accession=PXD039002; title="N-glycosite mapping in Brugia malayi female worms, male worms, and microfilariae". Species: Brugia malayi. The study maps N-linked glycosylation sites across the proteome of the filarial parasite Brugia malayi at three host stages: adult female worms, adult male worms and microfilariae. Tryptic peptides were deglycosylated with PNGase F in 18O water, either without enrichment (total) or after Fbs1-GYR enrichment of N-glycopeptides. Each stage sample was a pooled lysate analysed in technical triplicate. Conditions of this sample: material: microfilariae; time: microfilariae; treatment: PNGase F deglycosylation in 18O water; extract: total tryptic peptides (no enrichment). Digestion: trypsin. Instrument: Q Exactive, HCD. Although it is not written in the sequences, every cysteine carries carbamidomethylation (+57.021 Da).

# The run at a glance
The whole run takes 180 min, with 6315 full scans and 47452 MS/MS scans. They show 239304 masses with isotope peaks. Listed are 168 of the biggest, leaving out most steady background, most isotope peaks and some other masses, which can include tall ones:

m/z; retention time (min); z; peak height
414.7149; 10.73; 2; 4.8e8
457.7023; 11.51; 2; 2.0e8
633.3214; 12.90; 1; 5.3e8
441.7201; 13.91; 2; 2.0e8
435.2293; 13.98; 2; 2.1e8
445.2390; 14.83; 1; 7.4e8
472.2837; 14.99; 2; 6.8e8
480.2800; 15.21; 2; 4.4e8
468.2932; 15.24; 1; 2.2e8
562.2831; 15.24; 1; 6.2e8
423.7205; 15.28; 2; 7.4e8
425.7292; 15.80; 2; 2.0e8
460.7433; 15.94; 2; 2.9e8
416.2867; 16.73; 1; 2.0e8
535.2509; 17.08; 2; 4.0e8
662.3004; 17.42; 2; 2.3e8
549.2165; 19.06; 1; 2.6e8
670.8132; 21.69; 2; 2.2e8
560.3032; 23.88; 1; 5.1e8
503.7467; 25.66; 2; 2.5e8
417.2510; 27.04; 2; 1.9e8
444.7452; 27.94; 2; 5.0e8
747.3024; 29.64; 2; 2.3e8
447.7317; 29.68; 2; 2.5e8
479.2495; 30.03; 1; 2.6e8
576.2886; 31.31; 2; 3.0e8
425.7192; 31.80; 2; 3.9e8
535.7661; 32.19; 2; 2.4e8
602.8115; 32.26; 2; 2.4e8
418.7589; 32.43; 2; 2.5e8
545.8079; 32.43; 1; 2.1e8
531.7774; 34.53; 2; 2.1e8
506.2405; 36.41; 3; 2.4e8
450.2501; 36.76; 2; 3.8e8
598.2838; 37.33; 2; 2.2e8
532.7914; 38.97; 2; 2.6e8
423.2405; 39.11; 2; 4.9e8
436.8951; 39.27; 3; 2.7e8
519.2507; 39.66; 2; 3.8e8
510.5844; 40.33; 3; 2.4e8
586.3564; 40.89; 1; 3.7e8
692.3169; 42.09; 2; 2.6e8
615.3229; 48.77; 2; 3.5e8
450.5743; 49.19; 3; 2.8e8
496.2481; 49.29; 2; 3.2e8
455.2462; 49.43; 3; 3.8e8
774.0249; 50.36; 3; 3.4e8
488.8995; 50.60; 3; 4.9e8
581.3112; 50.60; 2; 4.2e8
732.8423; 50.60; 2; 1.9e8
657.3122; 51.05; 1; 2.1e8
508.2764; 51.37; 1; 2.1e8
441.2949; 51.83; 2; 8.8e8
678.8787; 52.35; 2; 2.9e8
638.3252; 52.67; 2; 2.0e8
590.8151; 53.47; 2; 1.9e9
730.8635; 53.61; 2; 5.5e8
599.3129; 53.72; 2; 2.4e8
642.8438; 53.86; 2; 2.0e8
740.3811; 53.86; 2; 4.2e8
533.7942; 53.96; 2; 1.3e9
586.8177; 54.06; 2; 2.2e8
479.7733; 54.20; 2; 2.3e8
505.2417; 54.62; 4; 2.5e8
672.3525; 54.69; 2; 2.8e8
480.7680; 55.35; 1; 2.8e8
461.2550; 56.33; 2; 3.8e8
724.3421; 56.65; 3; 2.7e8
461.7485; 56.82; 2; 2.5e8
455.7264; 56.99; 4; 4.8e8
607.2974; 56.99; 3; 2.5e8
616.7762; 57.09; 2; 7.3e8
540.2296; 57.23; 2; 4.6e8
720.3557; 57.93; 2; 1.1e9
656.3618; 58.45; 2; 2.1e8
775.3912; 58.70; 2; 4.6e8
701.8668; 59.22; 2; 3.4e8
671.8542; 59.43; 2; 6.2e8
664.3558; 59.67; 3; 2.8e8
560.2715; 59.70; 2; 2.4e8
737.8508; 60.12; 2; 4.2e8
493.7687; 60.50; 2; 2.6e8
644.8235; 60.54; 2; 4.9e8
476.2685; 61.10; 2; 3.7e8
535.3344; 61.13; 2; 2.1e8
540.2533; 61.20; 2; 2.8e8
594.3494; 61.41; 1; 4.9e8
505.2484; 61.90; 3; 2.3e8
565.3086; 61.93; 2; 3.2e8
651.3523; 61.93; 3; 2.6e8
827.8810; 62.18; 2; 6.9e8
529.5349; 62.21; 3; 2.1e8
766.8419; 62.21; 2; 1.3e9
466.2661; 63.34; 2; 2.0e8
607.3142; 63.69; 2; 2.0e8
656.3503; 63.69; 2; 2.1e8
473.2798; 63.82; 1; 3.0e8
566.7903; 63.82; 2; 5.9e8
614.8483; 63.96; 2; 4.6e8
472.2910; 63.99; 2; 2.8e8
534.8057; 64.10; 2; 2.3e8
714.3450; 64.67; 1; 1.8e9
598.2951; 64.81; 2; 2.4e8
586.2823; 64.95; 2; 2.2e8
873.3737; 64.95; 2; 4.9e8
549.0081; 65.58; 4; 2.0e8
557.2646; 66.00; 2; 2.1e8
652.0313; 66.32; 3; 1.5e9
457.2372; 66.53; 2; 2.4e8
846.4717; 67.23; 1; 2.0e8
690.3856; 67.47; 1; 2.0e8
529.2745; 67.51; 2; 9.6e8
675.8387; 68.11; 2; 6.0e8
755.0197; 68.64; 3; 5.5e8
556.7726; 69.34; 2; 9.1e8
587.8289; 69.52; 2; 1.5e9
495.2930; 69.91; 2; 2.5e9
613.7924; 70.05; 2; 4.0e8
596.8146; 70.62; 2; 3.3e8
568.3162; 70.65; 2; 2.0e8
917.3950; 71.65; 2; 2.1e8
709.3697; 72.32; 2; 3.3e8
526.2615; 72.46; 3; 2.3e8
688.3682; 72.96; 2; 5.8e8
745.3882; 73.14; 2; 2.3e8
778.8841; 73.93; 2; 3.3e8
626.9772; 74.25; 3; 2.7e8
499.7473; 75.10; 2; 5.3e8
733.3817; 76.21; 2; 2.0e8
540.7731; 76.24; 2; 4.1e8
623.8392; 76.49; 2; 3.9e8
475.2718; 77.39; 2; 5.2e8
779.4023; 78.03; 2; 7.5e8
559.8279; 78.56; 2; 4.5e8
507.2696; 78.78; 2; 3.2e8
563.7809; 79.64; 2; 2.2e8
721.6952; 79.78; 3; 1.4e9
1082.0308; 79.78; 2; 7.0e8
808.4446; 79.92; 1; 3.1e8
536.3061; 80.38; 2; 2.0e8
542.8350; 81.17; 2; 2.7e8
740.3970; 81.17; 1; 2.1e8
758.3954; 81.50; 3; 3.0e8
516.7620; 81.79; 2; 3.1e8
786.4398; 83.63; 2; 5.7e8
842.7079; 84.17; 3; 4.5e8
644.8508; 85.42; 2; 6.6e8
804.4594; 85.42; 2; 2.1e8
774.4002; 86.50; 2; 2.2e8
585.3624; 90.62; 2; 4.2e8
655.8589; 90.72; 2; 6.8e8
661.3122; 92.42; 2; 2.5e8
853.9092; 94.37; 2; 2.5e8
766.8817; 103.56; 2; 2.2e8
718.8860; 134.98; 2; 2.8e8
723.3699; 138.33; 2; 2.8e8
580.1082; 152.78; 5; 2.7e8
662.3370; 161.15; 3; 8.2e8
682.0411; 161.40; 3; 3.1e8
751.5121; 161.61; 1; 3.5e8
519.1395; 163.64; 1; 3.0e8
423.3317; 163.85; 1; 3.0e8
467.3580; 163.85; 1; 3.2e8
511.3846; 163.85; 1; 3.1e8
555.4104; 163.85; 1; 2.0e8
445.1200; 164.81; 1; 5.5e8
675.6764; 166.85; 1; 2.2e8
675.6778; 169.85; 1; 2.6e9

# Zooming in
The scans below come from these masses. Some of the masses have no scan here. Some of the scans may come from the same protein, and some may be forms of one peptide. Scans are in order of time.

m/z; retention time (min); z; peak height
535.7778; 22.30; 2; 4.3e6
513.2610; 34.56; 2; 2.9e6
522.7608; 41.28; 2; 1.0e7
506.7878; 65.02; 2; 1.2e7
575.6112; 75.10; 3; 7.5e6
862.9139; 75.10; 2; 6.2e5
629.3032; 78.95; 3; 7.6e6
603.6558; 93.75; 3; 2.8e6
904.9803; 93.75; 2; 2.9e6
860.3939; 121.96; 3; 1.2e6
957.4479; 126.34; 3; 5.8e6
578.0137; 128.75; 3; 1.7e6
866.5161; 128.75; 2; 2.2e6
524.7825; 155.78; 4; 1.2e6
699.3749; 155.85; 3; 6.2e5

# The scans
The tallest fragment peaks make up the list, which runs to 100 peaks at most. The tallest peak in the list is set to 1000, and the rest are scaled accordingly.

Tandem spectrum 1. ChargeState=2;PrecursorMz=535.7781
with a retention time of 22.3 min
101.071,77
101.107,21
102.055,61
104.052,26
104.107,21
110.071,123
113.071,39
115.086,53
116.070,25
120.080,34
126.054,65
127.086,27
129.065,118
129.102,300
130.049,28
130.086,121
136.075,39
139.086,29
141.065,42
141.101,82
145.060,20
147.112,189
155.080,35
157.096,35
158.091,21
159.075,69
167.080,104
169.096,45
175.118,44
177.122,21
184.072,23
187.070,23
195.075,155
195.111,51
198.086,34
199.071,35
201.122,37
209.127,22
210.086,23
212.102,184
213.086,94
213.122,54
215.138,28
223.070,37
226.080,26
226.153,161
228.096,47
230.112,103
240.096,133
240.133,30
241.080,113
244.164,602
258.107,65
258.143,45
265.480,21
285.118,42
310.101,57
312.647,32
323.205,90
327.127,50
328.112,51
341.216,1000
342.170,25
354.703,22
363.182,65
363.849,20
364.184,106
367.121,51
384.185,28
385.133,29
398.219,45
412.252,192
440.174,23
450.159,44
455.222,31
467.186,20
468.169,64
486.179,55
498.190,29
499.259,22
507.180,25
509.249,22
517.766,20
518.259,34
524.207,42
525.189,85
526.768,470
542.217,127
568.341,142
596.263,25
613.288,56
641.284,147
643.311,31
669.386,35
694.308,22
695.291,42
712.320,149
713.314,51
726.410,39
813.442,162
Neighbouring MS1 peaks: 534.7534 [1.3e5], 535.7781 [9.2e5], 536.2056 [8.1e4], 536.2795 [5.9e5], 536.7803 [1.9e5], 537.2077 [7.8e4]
Peak assignments: y3 at 341.216 | y2 at 244.164 | prec-H2O^2 at 526.768 | y1-H2O at 129.102 | y4 at 412.252 | y1 at 147.112 | y9 at 813.442 | y2-H2O at 226.153 | b8-H2O at 712.320 | b7-H2O at 641.284 | y6 at 568.341 | b2-H2O at 240.096 | b6-H2O at 542.217 | y1-NH3 at 130.086 | b2-NH3 at 241.080 | a2 at 230.112 | y3-H2O at 323.205 | internal AP-CO at 141.101 | a1 at 101.071 | internal GT at 159.075 | b2 at 258.107 | immonium E at 102.055 | b5-NH3 at 486.179 | b3-NH3 at 328.112 | internal PP at 195.111 | b3-H2O at 327.127 | internal AP at 169.096 | y9-H2O^2 at 398.219 | internal TGV at 258.143 | internal GT-H2O at 141.065 | y8 at 726.410 | y7 at 669.386 | internal GV at 157.096 | internal TGV-H2O at 240.133 | b4-NH3 at 385.133 | y8-H2O^2 at 354.703 | immonium K at 101.107 | internal SG at 145.060
Interpretation: QESGTGVAPPK
Assignment confidence: 99%
Other contenders: none found
Protein: BMA-RSU-1 (Bma-rsu-1, A0A1I9G0Z3)

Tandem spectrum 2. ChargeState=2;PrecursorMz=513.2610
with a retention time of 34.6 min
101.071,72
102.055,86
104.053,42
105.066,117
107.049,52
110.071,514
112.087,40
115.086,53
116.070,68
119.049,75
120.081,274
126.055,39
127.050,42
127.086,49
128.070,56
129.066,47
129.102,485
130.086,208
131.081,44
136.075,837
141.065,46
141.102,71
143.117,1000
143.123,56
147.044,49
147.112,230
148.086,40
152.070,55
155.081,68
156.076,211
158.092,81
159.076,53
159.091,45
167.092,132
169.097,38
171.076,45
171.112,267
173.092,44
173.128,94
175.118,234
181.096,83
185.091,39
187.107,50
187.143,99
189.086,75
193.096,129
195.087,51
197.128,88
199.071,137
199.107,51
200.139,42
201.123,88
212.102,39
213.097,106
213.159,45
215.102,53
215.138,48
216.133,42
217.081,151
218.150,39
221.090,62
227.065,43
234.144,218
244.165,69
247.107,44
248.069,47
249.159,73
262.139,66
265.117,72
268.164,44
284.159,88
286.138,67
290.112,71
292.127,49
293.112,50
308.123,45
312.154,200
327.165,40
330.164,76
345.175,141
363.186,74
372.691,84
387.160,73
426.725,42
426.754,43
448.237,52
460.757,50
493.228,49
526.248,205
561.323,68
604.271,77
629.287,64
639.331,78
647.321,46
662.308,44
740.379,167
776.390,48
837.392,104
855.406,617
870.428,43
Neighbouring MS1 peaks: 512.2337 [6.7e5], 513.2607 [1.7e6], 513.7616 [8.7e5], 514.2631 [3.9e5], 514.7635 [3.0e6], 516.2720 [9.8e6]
Peak assignments: a2 at 143.117 | immonium Y at 136.075 | y7 at 855.406 | y1-H2O at 129.102 | b2 at 171.112 | y1 at 147.112 | y2 at 234.144 | y1-NH3 at 130.086 | y4 at 526.248 | internal DTL-H2O at 312.154 | y6 at 740.379 | y3-H2O at 345.175 | y7-H2O at 837.392 | immonium E at 102.055 | y5 at 639.331 | internal DTL at 330.164 | y3 at 363.186 | b3 at 286.138 | internal DTLY at 493.228 | y2-H2O at 216.133
Interpretation: AVDTLYESK
Assignment confidence: 99%
Other contenders: none found
Protein: Translocation protein SEC62 (Bm2303, A0A0H5S609)

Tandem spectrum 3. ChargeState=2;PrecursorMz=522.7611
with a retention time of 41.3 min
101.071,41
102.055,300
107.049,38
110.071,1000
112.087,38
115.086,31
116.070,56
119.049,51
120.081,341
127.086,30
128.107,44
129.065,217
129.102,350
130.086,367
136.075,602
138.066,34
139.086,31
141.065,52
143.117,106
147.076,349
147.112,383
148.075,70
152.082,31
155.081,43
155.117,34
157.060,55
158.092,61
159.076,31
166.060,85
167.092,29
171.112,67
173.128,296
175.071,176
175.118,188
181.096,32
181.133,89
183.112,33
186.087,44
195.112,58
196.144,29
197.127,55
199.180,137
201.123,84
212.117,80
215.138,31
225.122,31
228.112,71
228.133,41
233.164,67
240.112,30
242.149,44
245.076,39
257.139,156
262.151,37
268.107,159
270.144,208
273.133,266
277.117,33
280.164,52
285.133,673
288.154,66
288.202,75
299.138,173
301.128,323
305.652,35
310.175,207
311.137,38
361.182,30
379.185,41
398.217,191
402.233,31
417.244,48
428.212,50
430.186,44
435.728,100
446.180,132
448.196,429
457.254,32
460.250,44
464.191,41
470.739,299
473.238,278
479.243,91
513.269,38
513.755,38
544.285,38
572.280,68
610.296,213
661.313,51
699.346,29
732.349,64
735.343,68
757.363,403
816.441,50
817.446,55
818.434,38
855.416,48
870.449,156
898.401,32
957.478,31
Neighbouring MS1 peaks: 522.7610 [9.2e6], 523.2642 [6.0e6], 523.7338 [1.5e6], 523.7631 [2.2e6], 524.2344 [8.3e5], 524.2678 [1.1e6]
Peak assignments: immonium H at 110.071 | internal FH at 285.133 | immonium Y at 136.075 | internal FHY at 448.196 | y5 at 757.363 | y1 at 147.112 | y1-NH3 at 130.086 | y1-H2O at 129.102 | a2 at 147.076 | immonium F at 120.081 | internal HY at 301.128 | internal SI-CO at 173.128 | y3 at 473.238 | internal HY-CO at 273.133 | y4 at 610.296 | b3-H2O at 270.144 | y2 at 310.175 | internal IFH at 398.217 | b2 at 175.071 | y6 at 870.449 | internal FH-CO at 257.139 | y6^2 at 435.728 | y7^2 at 479.243 | internal SI at 201.123 | b6 at 735.343 | b5 at 572.280 | b3 at 288.154 | b2-H2O at 157.060 | y5^2 at 379.185 | internal HYY at 464.191 | a5 at 544.285 | prec-H2O^2 at 513.755 | y4^2 at 305.652 | internal SI-H2O at 183.112 | b7 at 898.401 | y7 at 957.478
Interpretation: SSIFHYYK
Assignment confidence: 99%
Other contenders: none found
Protein: BMA-SUP-1 (bma-sup-1, A0A0K0K045)

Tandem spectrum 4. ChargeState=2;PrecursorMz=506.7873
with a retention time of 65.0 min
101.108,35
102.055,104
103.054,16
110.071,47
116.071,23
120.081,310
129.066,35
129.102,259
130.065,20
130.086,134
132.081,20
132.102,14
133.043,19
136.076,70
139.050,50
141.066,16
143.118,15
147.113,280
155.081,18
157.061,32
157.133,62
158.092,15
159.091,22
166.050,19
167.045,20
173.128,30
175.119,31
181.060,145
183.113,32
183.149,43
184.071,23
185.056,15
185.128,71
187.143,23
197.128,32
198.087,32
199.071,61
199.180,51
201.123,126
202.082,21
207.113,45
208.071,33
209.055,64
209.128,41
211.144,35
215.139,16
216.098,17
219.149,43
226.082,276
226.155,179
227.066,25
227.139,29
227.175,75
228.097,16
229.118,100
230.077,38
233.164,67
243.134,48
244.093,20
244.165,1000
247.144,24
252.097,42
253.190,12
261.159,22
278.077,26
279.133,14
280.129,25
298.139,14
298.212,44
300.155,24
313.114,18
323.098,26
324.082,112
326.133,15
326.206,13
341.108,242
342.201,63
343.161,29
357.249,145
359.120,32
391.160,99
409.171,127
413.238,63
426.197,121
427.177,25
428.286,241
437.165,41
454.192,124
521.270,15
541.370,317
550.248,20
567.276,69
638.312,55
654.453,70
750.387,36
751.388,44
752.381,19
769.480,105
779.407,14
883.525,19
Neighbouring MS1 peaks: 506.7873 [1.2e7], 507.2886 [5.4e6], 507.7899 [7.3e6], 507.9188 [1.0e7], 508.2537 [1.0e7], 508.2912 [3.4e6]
Peak assignments: y2 at 244.165 | y5 at 541.370 | y1 at 147.113 | b2-H2O at 226.082 | y1-H2O at 129.102 | b3-H2O at 341.108 | y4 at 428.286 | y2-H2O at 226.155 | y3 at 357.249 | y1-NH3 at 130.086 | internal DL-CO at 201.123 | b4-H2O at 454.192 | y7 at 769.480 | a1 at 102.055 | internal DL at 229.118 | internal LL at 227.175 | internal LA at 185.128 | y6 at 654.453 | b5-H2O at 567.276 | internal DLLA at 413.238 | internal DLL at 342.201 | internal LA-CO at 157.133 | b6-H2O at 638.312 | internal LL-CO at 199.180 | internal LLA at 298.212 | internal LP-CO at 183.149 | internal ND at 230.077 | internal LP at 211.144 | immonium K at 101.108 | b3 at 359.120 | y2-NH3 at 227.139 | internal NDL at 343.161 | b2-NH3 at 227.066 | internal ND-CO at 202.082 | b2 at 244.093 | y8 at 883.525 | b7-NH3 at 752.381 | a2 at 216.098
Interpretation: ENDLLALPK
Assignment confidence: 99%
Other contenders: none found
Protein: BMA-RSU-1 (Bma-rsu-1, A0A1I9G0Z3)

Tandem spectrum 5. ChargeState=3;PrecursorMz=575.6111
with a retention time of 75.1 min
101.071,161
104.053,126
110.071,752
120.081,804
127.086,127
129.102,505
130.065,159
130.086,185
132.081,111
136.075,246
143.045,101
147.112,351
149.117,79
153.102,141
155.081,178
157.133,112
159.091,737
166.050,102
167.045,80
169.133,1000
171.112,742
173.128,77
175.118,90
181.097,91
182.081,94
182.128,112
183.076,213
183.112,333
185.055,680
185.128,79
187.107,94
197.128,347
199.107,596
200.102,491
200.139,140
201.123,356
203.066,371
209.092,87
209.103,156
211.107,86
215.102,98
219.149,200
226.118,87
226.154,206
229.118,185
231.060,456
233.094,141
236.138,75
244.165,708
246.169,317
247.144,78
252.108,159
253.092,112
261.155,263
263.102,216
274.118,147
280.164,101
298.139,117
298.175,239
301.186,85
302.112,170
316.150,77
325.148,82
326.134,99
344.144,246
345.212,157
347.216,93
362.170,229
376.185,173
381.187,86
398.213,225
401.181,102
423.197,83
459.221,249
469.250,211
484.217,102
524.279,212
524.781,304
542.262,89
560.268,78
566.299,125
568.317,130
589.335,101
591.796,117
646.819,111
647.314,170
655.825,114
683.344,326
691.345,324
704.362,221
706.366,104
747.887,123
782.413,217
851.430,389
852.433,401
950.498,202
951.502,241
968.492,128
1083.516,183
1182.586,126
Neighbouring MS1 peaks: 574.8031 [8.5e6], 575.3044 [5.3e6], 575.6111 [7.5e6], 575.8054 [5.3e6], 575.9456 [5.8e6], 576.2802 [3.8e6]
Peak assignments: immonium H at 110.071 | immonium W at 159.091 | y1-H2O at 129.102 | b2 at 231.060 | a2 at 203.066 | y1 at 147.112 | y6 at 683.344 | y12^2 at 691.345 | y2 at 261.155 | b3 at 344.144 | y3 at 398.213 | y7 at 782.413 | y4 at 469.250 | y1-NH3 at 130.086 | y9 at 1083.516 | y11-NH3^2 at 647.314 | immonium Q at 101.071 | y5 at 568.317 | y8 at 968.492 | y10 at 1182.586 | y13^2 at 747.887 | y10^2 at 591.796 | y11^2 at 655.825 | y11-H2O^2 at 646.819 | internal VDW at 401.181 | b3-H2O at 326.134 | y9^2 at 542.262 | y3-NH3 at 381.187 | internal DVAH at 423.197 | a3 at 316.150
Interpretation: DDLAQVDWVDVAHNK
Assignment confidence: 99%
Other contenders: none found
Protein: Transcription elongation factor SPT5 (bma-spt-5, A0A0K0JGQ4)
Likely also present: TPVFDIMTPK/2 at m/z 574.80, with b2 at 199.107 | y2 at 244.165 | b3 at 298.175 | y3 at 345.212 | b5 at 560.268 | y5 at 589.335 | y6 at 704.362 | y7 at 851.430 | y8 at 950.498

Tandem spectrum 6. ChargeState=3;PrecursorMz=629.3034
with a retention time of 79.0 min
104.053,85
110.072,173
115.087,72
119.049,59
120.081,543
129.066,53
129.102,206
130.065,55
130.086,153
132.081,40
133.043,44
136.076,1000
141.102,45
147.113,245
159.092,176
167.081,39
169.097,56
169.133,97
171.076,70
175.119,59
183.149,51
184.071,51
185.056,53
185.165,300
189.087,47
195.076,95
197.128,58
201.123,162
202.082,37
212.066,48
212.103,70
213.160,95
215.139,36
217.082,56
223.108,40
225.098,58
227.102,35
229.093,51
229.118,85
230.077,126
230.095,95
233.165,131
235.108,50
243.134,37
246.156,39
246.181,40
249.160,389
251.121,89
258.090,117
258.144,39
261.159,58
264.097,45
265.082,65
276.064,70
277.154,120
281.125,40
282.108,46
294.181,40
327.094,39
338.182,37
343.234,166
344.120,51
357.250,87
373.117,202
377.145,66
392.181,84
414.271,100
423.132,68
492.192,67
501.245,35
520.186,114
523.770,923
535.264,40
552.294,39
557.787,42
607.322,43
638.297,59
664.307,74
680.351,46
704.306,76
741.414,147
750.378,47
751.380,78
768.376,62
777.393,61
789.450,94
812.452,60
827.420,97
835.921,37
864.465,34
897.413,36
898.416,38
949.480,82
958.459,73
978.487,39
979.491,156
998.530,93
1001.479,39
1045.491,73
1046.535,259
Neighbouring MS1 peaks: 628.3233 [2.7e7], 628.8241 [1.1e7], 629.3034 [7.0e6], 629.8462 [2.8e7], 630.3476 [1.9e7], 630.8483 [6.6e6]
Peak assignments: immonium H at 110.072 | y5 at 664.307 | y6 at 777.393 | y1 at 175.119 | b2 at 217.082 | a2 at 189.087 | immonium C(cam) at 133.043 | y10^2 at 607.322 | y9^2 at 557.787 | y4 at 535.264 | y8 at 1001.479 | y8^2 at 501.245
Interpretation: TDNNDIVLSHIESLCR
Assignment confidence: 90%
Other contenders: none found
Protein: Transcription elongation factor SPT5 (bma-spt-5, A0A0K0JGQ4)
Likely also present: LVPCDFIAPVK/2 at m/z 629.85, with y1 at 147.113 | b2 at 213.160 | y2 at 246.181 | y3 at 343.234 | y4 at 414.271 | y7 at 789.450 | y8 at 949.480 | y9 at 1046.535

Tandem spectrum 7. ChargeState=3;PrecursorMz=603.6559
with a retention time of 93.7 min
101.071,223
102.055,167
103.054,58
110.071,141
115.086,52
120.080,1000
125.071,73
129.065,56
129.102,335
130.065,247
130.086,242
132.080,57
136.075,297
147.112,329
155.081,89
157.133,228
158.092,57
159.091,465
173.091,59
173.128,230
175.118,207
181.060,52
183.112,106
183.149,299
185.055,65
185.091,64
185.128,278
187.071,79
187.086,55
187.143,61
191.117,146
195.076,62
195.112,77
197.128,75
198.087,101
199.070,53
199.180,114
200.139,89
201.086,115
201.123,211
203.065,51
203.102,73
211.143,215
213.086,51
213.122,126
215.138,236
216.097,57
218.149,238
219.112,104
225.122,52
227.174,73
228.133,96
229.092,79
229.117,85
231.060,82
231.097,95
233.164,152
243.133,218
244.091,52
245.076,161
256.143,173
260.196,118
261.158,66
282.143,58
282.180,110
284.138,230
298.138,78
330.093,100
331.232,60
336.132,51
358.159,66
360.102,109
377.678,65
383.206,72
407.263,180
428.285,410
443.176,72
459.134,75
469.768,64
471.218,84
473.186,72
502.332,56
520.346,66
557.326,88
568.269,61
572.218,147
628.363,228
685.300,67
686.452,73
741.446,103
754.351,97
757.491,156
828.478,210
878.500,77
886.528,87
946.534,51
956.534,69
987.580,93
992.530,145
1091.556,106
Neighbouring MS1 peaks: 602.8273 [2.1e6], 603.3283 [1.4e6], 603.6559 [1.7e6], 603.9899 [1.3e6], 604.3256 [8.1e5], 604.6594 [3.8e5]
Peak assignments: immonium W at 159.091 | y4 at 428.285 | y1-H2O at 129.102 | y1 at 147.112 | y1-NH3 at 130.086 | y2 at 218.149 | a2 at 215.138 | y6 at 628.363 | immonium Q at 101.071 | b2 at 243.133 | y2-NH3 at 201.123 | y8 at 828.478 | immonium E at 102.055 | internal PLA at 282.180 | y7 at 741.446 | b6 at 754.351 | y2-H2O at 200.139 | y5 at 557.326 | b4 at 471.218 | internal AEP at 298.138 | internal PWV at 383.206 | y9 at 956.534 | y9-H2O^2 at 469.768 | b5 at 568.269 | y3 at 331.232 | b2-H2O at 225.122
Interpretation: LENNPWVQSLAEPLAK
Assignment confidence: 99%
Other contenders: none found
Protein: BMA-RSU-1 (Bma-rsu-1, A0A1I9G0Z3)

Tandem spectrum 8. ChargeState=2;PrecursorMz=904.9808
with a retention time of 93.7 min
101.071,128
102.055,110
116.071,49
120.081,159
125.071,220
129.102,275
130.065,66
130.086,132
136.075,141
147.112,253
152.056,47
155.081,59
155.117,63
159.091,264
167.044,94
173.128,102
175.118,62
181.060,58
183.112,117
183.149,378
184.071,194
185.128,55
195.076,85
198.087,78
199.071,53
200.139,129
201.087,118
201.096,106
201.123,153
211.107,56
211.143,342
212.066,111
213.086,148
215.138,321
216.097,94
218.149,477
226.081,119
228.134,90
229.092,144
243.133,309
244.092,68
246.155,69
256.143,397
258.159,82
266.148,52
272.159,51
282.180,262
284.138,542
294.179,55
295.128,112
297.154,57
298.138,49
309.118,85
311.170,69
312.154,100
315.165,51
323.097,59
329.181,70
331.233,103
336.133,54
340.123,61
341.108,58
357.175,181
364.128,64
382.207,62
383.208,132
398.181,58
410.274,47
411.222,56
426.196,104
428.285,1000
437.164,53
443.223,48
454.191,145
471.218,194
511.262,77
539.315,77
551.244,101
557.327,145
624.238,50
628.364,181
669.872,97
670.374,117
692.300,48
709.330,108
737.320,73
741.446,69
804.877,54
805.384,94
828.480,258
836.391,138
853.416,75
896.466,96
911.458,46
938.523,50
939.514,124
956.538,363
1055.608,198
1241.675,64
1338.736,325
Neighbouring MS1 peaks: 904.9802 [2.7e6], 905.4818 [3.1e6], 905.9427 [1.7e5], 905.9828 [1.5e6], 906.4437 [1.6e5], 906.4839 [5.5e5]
Same neutral mass as scan 7, in a different charge state and at about the same time. The peaks in common include scan 7's y2, y3, y4, y5, y6, y7, y8 and y9.
Peak assignments: y4 at 428.285 | internal PW at 284.138 | y2 at 218.149 | internal PW-CO at 256.143 | internal PL-CO at 183.149 | y9 at 956.538 | internal PL at 211.143 | y12 at 1338.736 | a2 at 215.138 | b2 at 243.133 | y1-H2O at 129.102 | immonium W at 159.091 | internal PLA at 282.180 | y8 at 828.480 | y1 at 147.112 | y10 at 1055.608 | b4 at 471.218 | y6 at 628.364 | b3 at 357.175 | y2-NH3 at 201.123 | b4-NH3 at 454.191 | y5 at 557.327 | internal NN at 229.092 | b7-NH3 at 836.391 | y1-NH3 at 130.086 | internal PWV at 383.208 | y2-H2O at 200.139 | immonium Q at 101.071 | y9-NH3 at 939.514 | internal EN-H2O at 226.081 | internal AE at 201.087 | y12^2+i at 670.374 | immonium E at 102.055 | internal NN-CO at 201.096 | y3 at 331.233 | b5-NH3 at 551.244 | y12^2 at 669.872 | prec-NH3^2 at 896.466 | internal QS at 216.097 | internal VQ at 228.134 | internal QS-H2O at 198.087 | y5-H2O at 539.315 | internal PWVQ at 511.262 | b7 at 853.416 | b6-NH3 at 737.320 | a3 at 329.181 | y7 at 741.446 | internal EN at 244.092 | y11 at 1241.675 | internal NPW at 398.181 | internal VQS-H2O at 297.154 | internal LAEP at 411.222 | internal LA at 185.128 | internal VQS at 315.165 | internal SLA at 272.159 | y9-H2O at 938.523 | internal AEP at 298.138 | a4 at 443.223 | y4-H2O at 410.274
Interpretation: LENNPWVQSLAEPLAK
Assignment confidence: 99%
Other contenders: none found
Protein: BMA-RSU-1 (Bma-rsu-1, A0A1I9G0Z3)

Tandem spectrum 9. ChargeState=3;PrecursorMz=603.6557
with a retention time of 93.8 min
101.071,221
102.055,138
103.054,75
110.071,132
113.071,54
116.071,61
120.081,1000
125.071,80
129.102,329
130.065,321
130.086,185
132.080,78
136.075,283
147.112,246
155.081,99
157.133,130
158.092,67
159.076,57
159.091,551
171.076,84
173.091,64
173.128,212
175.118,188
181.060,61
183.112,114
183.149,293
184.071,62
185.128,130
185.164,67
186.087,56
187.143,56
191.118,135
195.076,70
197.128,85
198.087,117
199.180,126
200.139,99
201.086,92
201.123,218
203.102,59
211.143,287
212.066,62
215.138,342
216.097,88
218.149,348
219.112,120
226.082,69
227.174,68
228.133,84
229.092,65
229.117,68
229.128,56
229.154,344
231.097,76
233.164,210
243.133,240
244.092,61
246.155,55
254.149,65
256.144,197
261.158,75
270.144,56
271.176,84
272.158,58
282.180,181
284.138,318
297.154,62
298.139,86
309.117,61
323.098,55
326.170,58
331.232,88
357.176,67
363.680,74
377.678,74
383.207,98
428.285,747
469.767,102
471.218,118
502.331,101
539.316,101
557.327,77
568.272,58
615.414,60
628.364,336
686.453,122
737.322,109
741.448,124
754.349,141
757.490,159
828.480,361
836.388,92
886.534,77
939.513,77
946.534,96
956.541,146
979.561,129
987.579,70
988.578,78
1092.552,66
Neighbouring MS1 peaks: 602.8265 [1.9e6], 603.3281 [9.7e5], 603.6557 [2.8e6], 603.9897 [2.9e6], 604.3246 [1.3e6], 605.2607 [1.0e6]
Same precursor as scan 7 and at about the same time. Recurring here: that scan's y2, y3, y4, y5, y6, y7, y8 and y9.
Peak assignments: y4 at 428.285 | immonium W at 159.091 | y8 at 828.480 | y2 at 218.149 | a2 at 215.138 | y6 at 628.364 | y1-H2O at 129.102 | y1 at 147.112 | b2 at 243.133 | immonium Q at 101.071 | y2-NH3 at 201.123 | y1-NH3 at 130.086 | internal PLA at 282.180 | y9 at 956.541 | b6 at 754.349 | immonium E at 102.055 | y7 at 741.448 | b4 at 471.218 | b6-NH3 at 737.322 | y9-H2O^2 at 469.767 | y5-H2O at 539.316 | y2-H2O at 200.139 | internal PWV at 383.207 | b7-NH3 at 836.388 | y3 at 331.232 | internal AEP at 298.139 | y9-NH3 at 939.513 | y5 at 557.327 | b3 at 357.176 | internal SLA-H2O at 254.149 | internal SLA at 272.158 | b5 at 568.272
Interpretation: LENNPWVQSLAEPLAK
Assignment confidence: 99%
Other contenders: none found
Protein: BMA-RSU-1 (Bma-rsu-1, A0A1I9G0Z3)

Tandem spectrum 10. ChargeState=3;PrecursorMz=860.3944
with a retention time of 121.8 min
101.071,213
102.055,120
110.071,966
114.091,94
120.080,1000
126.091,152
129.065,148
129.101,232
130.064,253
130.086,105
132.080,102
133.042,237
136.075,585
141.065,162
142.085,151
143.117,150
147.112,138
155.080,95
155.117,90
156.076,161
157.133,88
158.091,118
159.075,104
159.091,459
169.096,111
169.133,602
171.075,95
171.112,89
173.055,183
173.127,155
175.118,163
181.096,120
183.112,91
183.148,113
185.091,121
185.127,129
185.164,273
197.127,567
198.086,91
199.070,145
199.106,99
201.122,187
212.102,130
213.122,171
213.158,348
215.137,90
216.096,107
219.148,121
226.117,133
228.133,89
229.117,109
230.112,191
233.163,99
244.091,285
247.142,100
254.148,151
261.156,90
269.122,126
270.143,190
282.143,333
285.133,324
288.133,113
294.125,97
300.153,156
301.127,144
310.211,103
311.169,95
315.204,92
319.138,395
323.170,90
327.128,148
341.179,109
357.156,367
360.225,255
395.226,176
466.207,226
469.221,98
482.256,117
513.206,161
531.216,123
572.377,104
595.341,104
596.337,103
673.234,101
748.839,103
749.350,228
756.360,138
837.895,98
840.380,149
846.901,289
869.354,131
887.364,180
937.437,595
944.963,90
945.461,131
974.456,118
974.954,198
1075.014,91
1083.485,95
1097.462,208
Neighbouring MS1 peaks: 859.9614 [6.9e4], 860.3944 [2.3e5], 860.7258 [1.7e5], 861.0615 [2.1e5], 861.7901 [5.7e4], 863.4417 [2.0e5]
Peak assignments: immonium F at 120.080 | immonium H at 110.071 | y8 at 937.437 | immonium Y at 136.075 | immonium W at 159.091 | y2 at 319.138 | internal CPV at 357.156 | y15^2 at 846.901 | b3 at 244.091 | immonium C(cam) at 133.042 | y3 at 466.207 | immonium Q at 101.071 | y9 at 1097.462 | internal GAT at 230.112 | b2 at 173.055 | b8 at 887.364 | b5-H2O at 513.206 | y7 at 840.380 | b4-H2O at 327.128 | y2-H2O at 301.127 | y17^2+i at 945.461 | b8-H2O at 869.354 | internal GAT-H2O at 212.102 | b5 at 531.216 | a3 at 216.096 | internal PVI at 310.211 | y13^2 at 748.839 | internal PVIGTQ at 596.337 | b6-H2O at 673.234 | y15-H2O^2 at 837.895 | y8^2 at 469.221 | b10 at 1083.485 | y17^2 at 944.963
Interpretation: DGATWCPVPVIGTQCPSSSIFHY
Assignment confidence: 99%
Other contenders: none found
Protein: BMA-SUP-1 (bma-sup-1, A0A0K0K045)

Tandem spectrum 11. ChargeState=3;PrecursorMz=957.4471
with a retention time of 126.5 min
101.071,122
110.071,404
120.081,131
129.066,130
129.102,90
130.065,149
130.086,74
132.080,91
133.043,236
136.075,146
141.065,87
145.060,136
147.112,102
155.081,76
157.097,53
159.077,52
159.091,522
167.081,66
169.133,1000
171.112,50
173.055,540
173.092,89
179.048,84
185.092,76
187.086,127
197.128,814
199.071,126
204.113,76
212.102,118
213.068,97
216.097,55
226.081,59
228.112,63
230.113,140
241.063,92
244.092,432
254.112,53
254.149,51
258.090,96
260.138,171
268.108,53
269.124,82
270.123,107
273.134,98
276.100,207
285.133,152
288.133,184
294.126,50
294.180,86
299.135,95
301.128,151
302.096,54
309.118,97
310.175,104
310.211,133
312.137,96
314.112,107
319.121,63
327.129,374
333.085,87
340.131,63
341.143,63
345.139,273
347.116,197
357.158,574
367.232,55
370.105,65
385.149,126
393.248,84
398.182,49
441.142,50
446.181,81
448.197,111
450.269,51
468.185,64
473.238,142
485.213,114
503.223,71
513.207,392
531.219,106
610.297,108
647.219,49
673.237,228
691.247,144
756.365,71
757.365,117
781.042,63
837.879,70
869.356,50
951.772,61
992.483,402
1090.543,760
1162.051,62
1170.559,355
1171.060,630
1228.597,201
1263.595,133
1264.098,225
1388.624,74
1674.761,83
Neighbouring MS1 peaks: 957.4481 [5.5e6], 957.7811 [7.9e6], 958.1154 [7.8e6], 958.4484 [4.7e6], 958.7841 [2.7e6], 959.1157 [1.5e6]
Compared with scan 10, this peptide measures about 291.16 Da heavier. The peaks in common include scan 10's b2, b3 and b5. Moved by the same mass, divided by the ion's charge: scan 10's y2 to 610.297 (y4 here), y3 to 757.365 (y5 here), y8 to 1228.597 (y10 here), y9 to 1388.624 (y11 here), y15^2 to 992.483 (y17^2 here).
Peak assignments: internal PV-CO at 169.133 | internal PV at 197.128 | y19^2 at 1090.543 | y20^2+i at 1171.060 | internal CPV at 357.158 | b2 at 173.055 | immonium W at 159.091 | b3 at 244.092 | immonium H at 110.071 | y17^2 at 992.483 | b5-H2O at 513.207 | b4-H2O at 327.129 | y20^2 at 1170.559 | b4 at 345.139 | immonium C(cam) at 133.043 | b6-H2O at 673.237 | y21^2+i at 1264.098 | y10 at 1228.597 | internal WC at 347.116 | internal TW at 288.133 | internal TW-CO at 260.138 | internal FH at 285.133 | internal HY at 301.128 | immonium Y at 136.075 | b6 at 691.247 | y3 at 473.238 | internal TQ at 230.113 | a2 at 145.060 | y21^2 at 1263.595 | internal PVI at 310.211 | immonium F at 120.081 | internal GA at 129.066 | immonium Q at 101.071 | internal TQ-H2O at 212.102 | y5 at 757.365 | internal FHY at 448.197 | y4 at 610.297 | internal TW-H2O at 270.123 | b5 at 531.219 | y2 at 310.175 | y1 at 147.112 | internal HY-CO at 273.134 | internal CP at 258.090 | y1-H2O at 129.102 | internal AT at 173.092 | internal GT-H2O at 141.065 | internal PVP at 294.180 | internal PVPV at 393.248 | y14 at 1674.761 | internal PS at 185.092 | internal AT-H2O at 155.081 | y11 at 1388.624 | y1-NH3 at 130.086 | a5 at 503.223 | y14^2 at 837.879 | internal PS-H2O at 167.081 | internal WC-CO at 319.121 | y20-NH3^2 at 1162.051 | prec-NH3^3 at 951.772 | b3-H2O at 226.081 | a3 at 216.097 | internal PVIG at 367.232 | internal PS-CO at 157.097 | internal GT at 159.077 | internal IG at 171.112 | b8-H2O at 869.356
Interpretation: DGATWCPVPVIGTQCPSSSIFHYYK
Assignment confidence: 99%
Other contenders: none found
Protein: BMA-SUP-1 (bma-sup-1, A0A0K0K045)

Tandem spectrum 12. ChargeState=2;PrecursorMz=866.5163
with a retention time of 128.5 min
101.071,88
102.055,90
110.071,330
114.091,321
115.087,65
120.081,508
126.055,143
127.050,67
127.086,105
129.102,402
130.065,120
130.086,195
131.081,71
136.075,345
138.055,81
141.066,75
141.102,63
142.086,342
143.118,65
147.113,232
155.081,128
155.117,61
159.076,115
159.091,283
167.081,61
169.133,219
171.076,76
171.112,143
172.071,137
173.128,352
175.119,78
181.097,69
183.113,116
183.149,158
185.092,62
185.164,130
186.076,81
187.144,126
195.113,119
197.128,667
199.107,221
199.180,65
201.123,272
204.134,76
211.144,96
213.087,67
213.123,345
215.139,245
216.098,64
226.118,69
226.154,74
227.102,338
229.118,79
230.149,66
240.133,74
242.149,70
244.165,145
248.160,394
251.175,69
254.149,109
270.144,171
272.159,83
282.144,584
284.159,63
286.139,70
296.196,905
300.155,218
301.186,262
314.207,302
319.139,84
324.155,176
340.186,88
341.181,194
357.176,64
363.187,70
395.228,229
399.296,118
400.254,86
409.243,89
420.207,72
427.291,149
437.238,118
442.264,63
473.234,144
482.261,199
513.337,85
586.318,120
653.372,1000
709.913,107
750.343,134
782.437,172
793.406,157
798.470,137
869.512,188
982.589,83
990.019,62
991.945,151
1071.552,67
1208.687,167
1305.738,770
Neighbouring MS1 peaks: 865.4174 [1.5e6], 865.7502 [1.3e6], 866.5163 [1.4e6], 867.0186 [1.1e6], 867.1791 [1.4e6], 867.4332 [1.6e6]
Peak assignments: y13^2 at 653.372 | b3-H2O at 296.196 | y13 at 1305.738 | b2-H2O at 197.128 | y1-H2O at 129.102 | b3 at 314.207 | y3 at 301.186 | b2 at 215.139 | y1 at 147.113 | y1-NH3 at 130.086 | y9 at 869.512 | internal PPE at 324.155 | y12 at 1208.687 | b4 at 427.291 | y2 at 244.165 | y8 at 798.470 | a2 at 187.144 | internal LPPE at 437.238 | a4 at 399.296 | internal VGP at 254.149 | y14^2 at 709.913 | immonium E at 102.055 | internal PEI at 340.186 | y4 at 400.254 | y5 at 513.337 | y10 at 982.589 | y2-H2O at 226.154 | internal IAG at 242.149 | internal GLD at 286.139 | internal AGLD at 357.176 | y3-NH3 at 284.159
Interpretation: LTVLPPEIAGLDLVGPK
Assignment confidence: 99%
Other contenders: none found
Protein: BMA-RSU-1 (Bma-rsu-1, A0A1I9G0Z3)

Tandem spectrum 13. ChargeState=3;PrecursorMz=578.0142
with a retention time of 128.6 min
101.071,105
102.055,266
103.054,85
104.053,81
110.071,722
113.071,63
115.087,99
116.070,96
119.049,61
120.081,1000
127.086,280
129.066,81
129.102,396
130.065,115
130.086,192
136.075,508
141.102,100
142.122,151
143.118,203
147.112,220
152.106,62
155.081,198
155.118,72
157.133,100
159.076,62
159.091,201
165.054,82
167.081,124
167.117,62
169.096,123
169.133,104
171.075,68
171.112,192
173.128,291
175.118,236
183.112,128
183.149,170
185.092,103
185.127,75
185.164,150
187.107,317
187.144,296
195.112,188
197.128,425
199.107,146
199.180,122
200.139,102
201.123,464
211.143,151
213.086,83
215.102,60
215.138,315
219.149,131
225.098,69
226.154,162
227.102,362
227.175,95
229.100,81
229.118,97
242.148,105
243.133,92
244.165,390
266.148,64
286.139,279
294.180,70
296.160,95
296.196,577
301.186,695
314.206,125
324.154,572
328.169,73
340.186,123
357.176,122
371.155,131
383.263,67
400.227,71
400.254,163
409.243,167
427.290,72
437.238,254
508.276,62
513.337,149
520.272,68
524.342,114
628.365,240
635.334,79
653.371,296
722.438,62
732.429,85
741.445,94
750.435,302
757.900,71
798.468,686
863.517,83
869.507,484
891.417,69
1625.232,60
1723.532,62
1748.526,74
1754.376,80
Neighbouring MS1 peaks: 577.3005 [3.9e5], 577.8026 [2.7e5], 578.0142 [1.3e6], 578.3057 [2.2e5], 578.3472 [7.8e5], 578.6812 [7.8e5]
Same neutral mass as scan 12, at another charge and at about the same time. The peaks in common include that scan's y1, y2, y3, y4, y5, y8, y9 and y13^2.
Peak assignments: y3 at 301.186 | y8 at 798.468 | b3-H2O at 296.196 | internal PPE at 324.154 | y9 at 869.507 | b2-H2O at 197.128 | y1-H2O at 129.102 | y2 at 244.165 | b2 at 215.138 | b7 at 750.435 | a2 at 187.144 | y13^2 at 653.371 | internal GLD at 286.139 | immonium E at 102.055 | internal LPPE at 437.238 | y6 at 628.365 | y1 at 147.112 | y1-NH3 at 130.086 | y4 at 400.254 | y2-H2O at 226.154 | y5 at 513.337 | b3 at 314.206 | internal PEI at 340.186 | internal AGLD at 357.176 | b5 at 524.342 | internal IAG at 242.148 | y7 at 741.445 | b7-H2O at 732.429 | b8 at 863.517 | b4 at 427.290 | a7 at 722.438 | internal PPEIA at 508.276
Interpretation: LTVLPPEIAGLDLVGPK
Assignment confidence: 99%
Other contenders: none found
Protein: BMA-RSU-1 (Bma-rsu-1, A0A1I9G0Z3)

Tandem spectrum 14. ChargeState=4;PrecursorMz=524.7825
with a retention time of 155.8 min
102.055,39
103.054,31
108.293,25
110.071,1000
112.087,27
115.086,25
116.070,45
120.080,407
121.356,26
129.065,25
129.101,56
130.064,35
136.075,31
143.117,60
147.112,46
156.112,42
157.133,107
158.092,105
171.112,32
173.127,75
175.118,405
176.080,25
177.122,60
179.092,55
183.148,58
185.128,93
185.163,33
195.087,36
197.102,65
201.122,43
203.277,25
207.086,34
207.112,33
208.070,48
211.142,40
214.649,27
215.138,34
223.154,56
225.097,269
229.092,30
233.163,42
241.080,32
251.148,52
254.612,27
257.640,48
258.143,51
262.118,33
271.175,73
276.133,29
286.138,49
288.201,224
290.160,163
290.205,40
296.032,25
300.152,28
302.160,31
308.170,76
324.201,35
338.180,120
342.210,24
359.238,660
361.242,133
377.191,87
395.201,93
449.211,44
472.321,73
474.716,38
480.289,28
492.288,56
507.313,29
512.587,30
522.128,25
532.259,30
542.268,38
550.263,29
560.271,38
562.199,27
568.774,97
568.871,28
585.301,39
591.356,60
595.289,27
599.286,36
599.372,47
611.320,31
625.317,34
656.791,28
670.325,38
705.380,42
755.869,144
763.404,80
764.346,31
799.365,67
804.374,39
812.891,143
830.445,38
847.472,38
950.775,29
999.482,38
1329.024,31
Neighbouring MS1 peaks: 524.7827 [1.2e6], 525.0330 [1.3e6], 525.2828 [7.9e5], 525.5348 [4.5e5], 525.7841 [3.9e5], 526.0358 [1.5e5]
Peak assignments: immonium H at 110.071 | y3 at 359.238 | immonium F at 120.080 | y1 at 175.118 | internal HS at 225.097 | y2 at 288.201 | b3-H2O at 290.160 | b13^2 at 755.869 | b14^2 at 812.891 | internal IHS at 338.180 | internal LA-CO at 157.133 | y1-NH3 at 158.092 | b10^2 at 568.774 | internal LA at 185.128 | b4 at 395.201 | b4-H2O at 377.191 | b3 at 308.170 | internal IS-CO at 173.127 | y2-NH3 at 271.175 | y4 at 472.321 | b7 at 799.365 | internal HS-CO at 197.102 | a2 at 143.117 | internal IH-CO at 223.154 | internal IH at 251.148 | internal IS at 201.122 | y12-NH3^2 at 705.380 | b14-NH3^2 at 804.374 | immonium E at 102.055 | b5 at 542.268 | b6 at 670.325 | b9 at 999.482 | y7 at 847.472 | y7-NH3 at 830.445 | internal HS-H2O at 207.086 | b11^2 at 625.317 | internal FN at 262.118 | b2 at 171.112 | internal NN at 229.092 | internal FQ at 276.133 | immonium R-NH3 at 112.087 | y3-NH3 at 342.210
Interpretation: GIHSFQEISHIFNNLALR
Assignment confidence: 99%
Other contenders: none found
Protein: BMA-RSU-1 (Bma-rsu-1, A0A1I9G0Z3)

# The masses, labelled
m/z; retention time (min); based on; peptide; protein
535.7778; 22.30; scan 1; QESGTGVAPPK; Bma-rsu-1
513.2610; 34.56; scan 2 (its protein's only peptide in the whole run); AVDTLYESK; Translocation protein SEC62 (A0A0H5S609) (rests on one peptide)
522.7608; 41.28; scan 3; SSIFHYYK; bma-sup-1
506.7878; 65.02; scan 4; ENDLLALPK; Bma-rsu-1
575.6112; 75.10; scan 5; DDLAQVDWVDVAHNK; bma-spt-5
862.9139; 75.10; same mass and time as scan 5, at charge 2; DDLAQVDWVDVAHNK; bma-spt-5
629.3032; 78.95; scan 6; TDNNDIVLSHIESLCR; bma-spt-5
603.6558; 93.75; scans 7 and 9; LENNPWVQSLAEPLAK; Bma-rsu-1
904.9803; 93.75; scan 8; LENNPWVQSLAEPLAK; Bma-rsu-1
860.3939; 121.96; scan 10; DGATWCPVPVIGTQCPSSSIFHY; bma-sup-1
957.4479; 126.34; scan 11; DGATWCPVPVIGTQCPSSSIFHYYK; bma-sup-1
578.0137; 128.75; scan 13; LTVLPPEIAGLDLVGPK; Bma-rsu-1
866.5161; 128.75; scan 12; LTVLPPEIAGLDLVGPK; Bma-rsu-1
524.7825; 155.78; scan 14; GIHSFQEISHIFNNLALR; Bma-rsu-1
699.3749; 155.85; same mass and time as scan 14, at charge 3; GIHSFQEISHIFNNLALR; Bma-rsu-1

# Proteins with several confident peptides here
- Scans 1, 4, 7, 8, 9, 12, 13 and 14: 5 peptides of BMA-RSU-1 (Bma-rsu-1, A0A1I9G0Z3). These scans cover residues 28-45, 168-176, 194-210, 215-230 and 251-261 of its 278 residues.
- Scans 3, 10 and 11: 3 peptides of BMA-SUP-1 (bma-sup-1, A0A0K0K045). These scans cover residues 33-57 of its 101 residues.
- Scans 5 and 6: 2 peptides of Transcription elongation factor SPT5 (bma-spt-5, A0A0K0JGQ4). These scans cover residues 300-314 and 1051-1066 of its 1070 residues.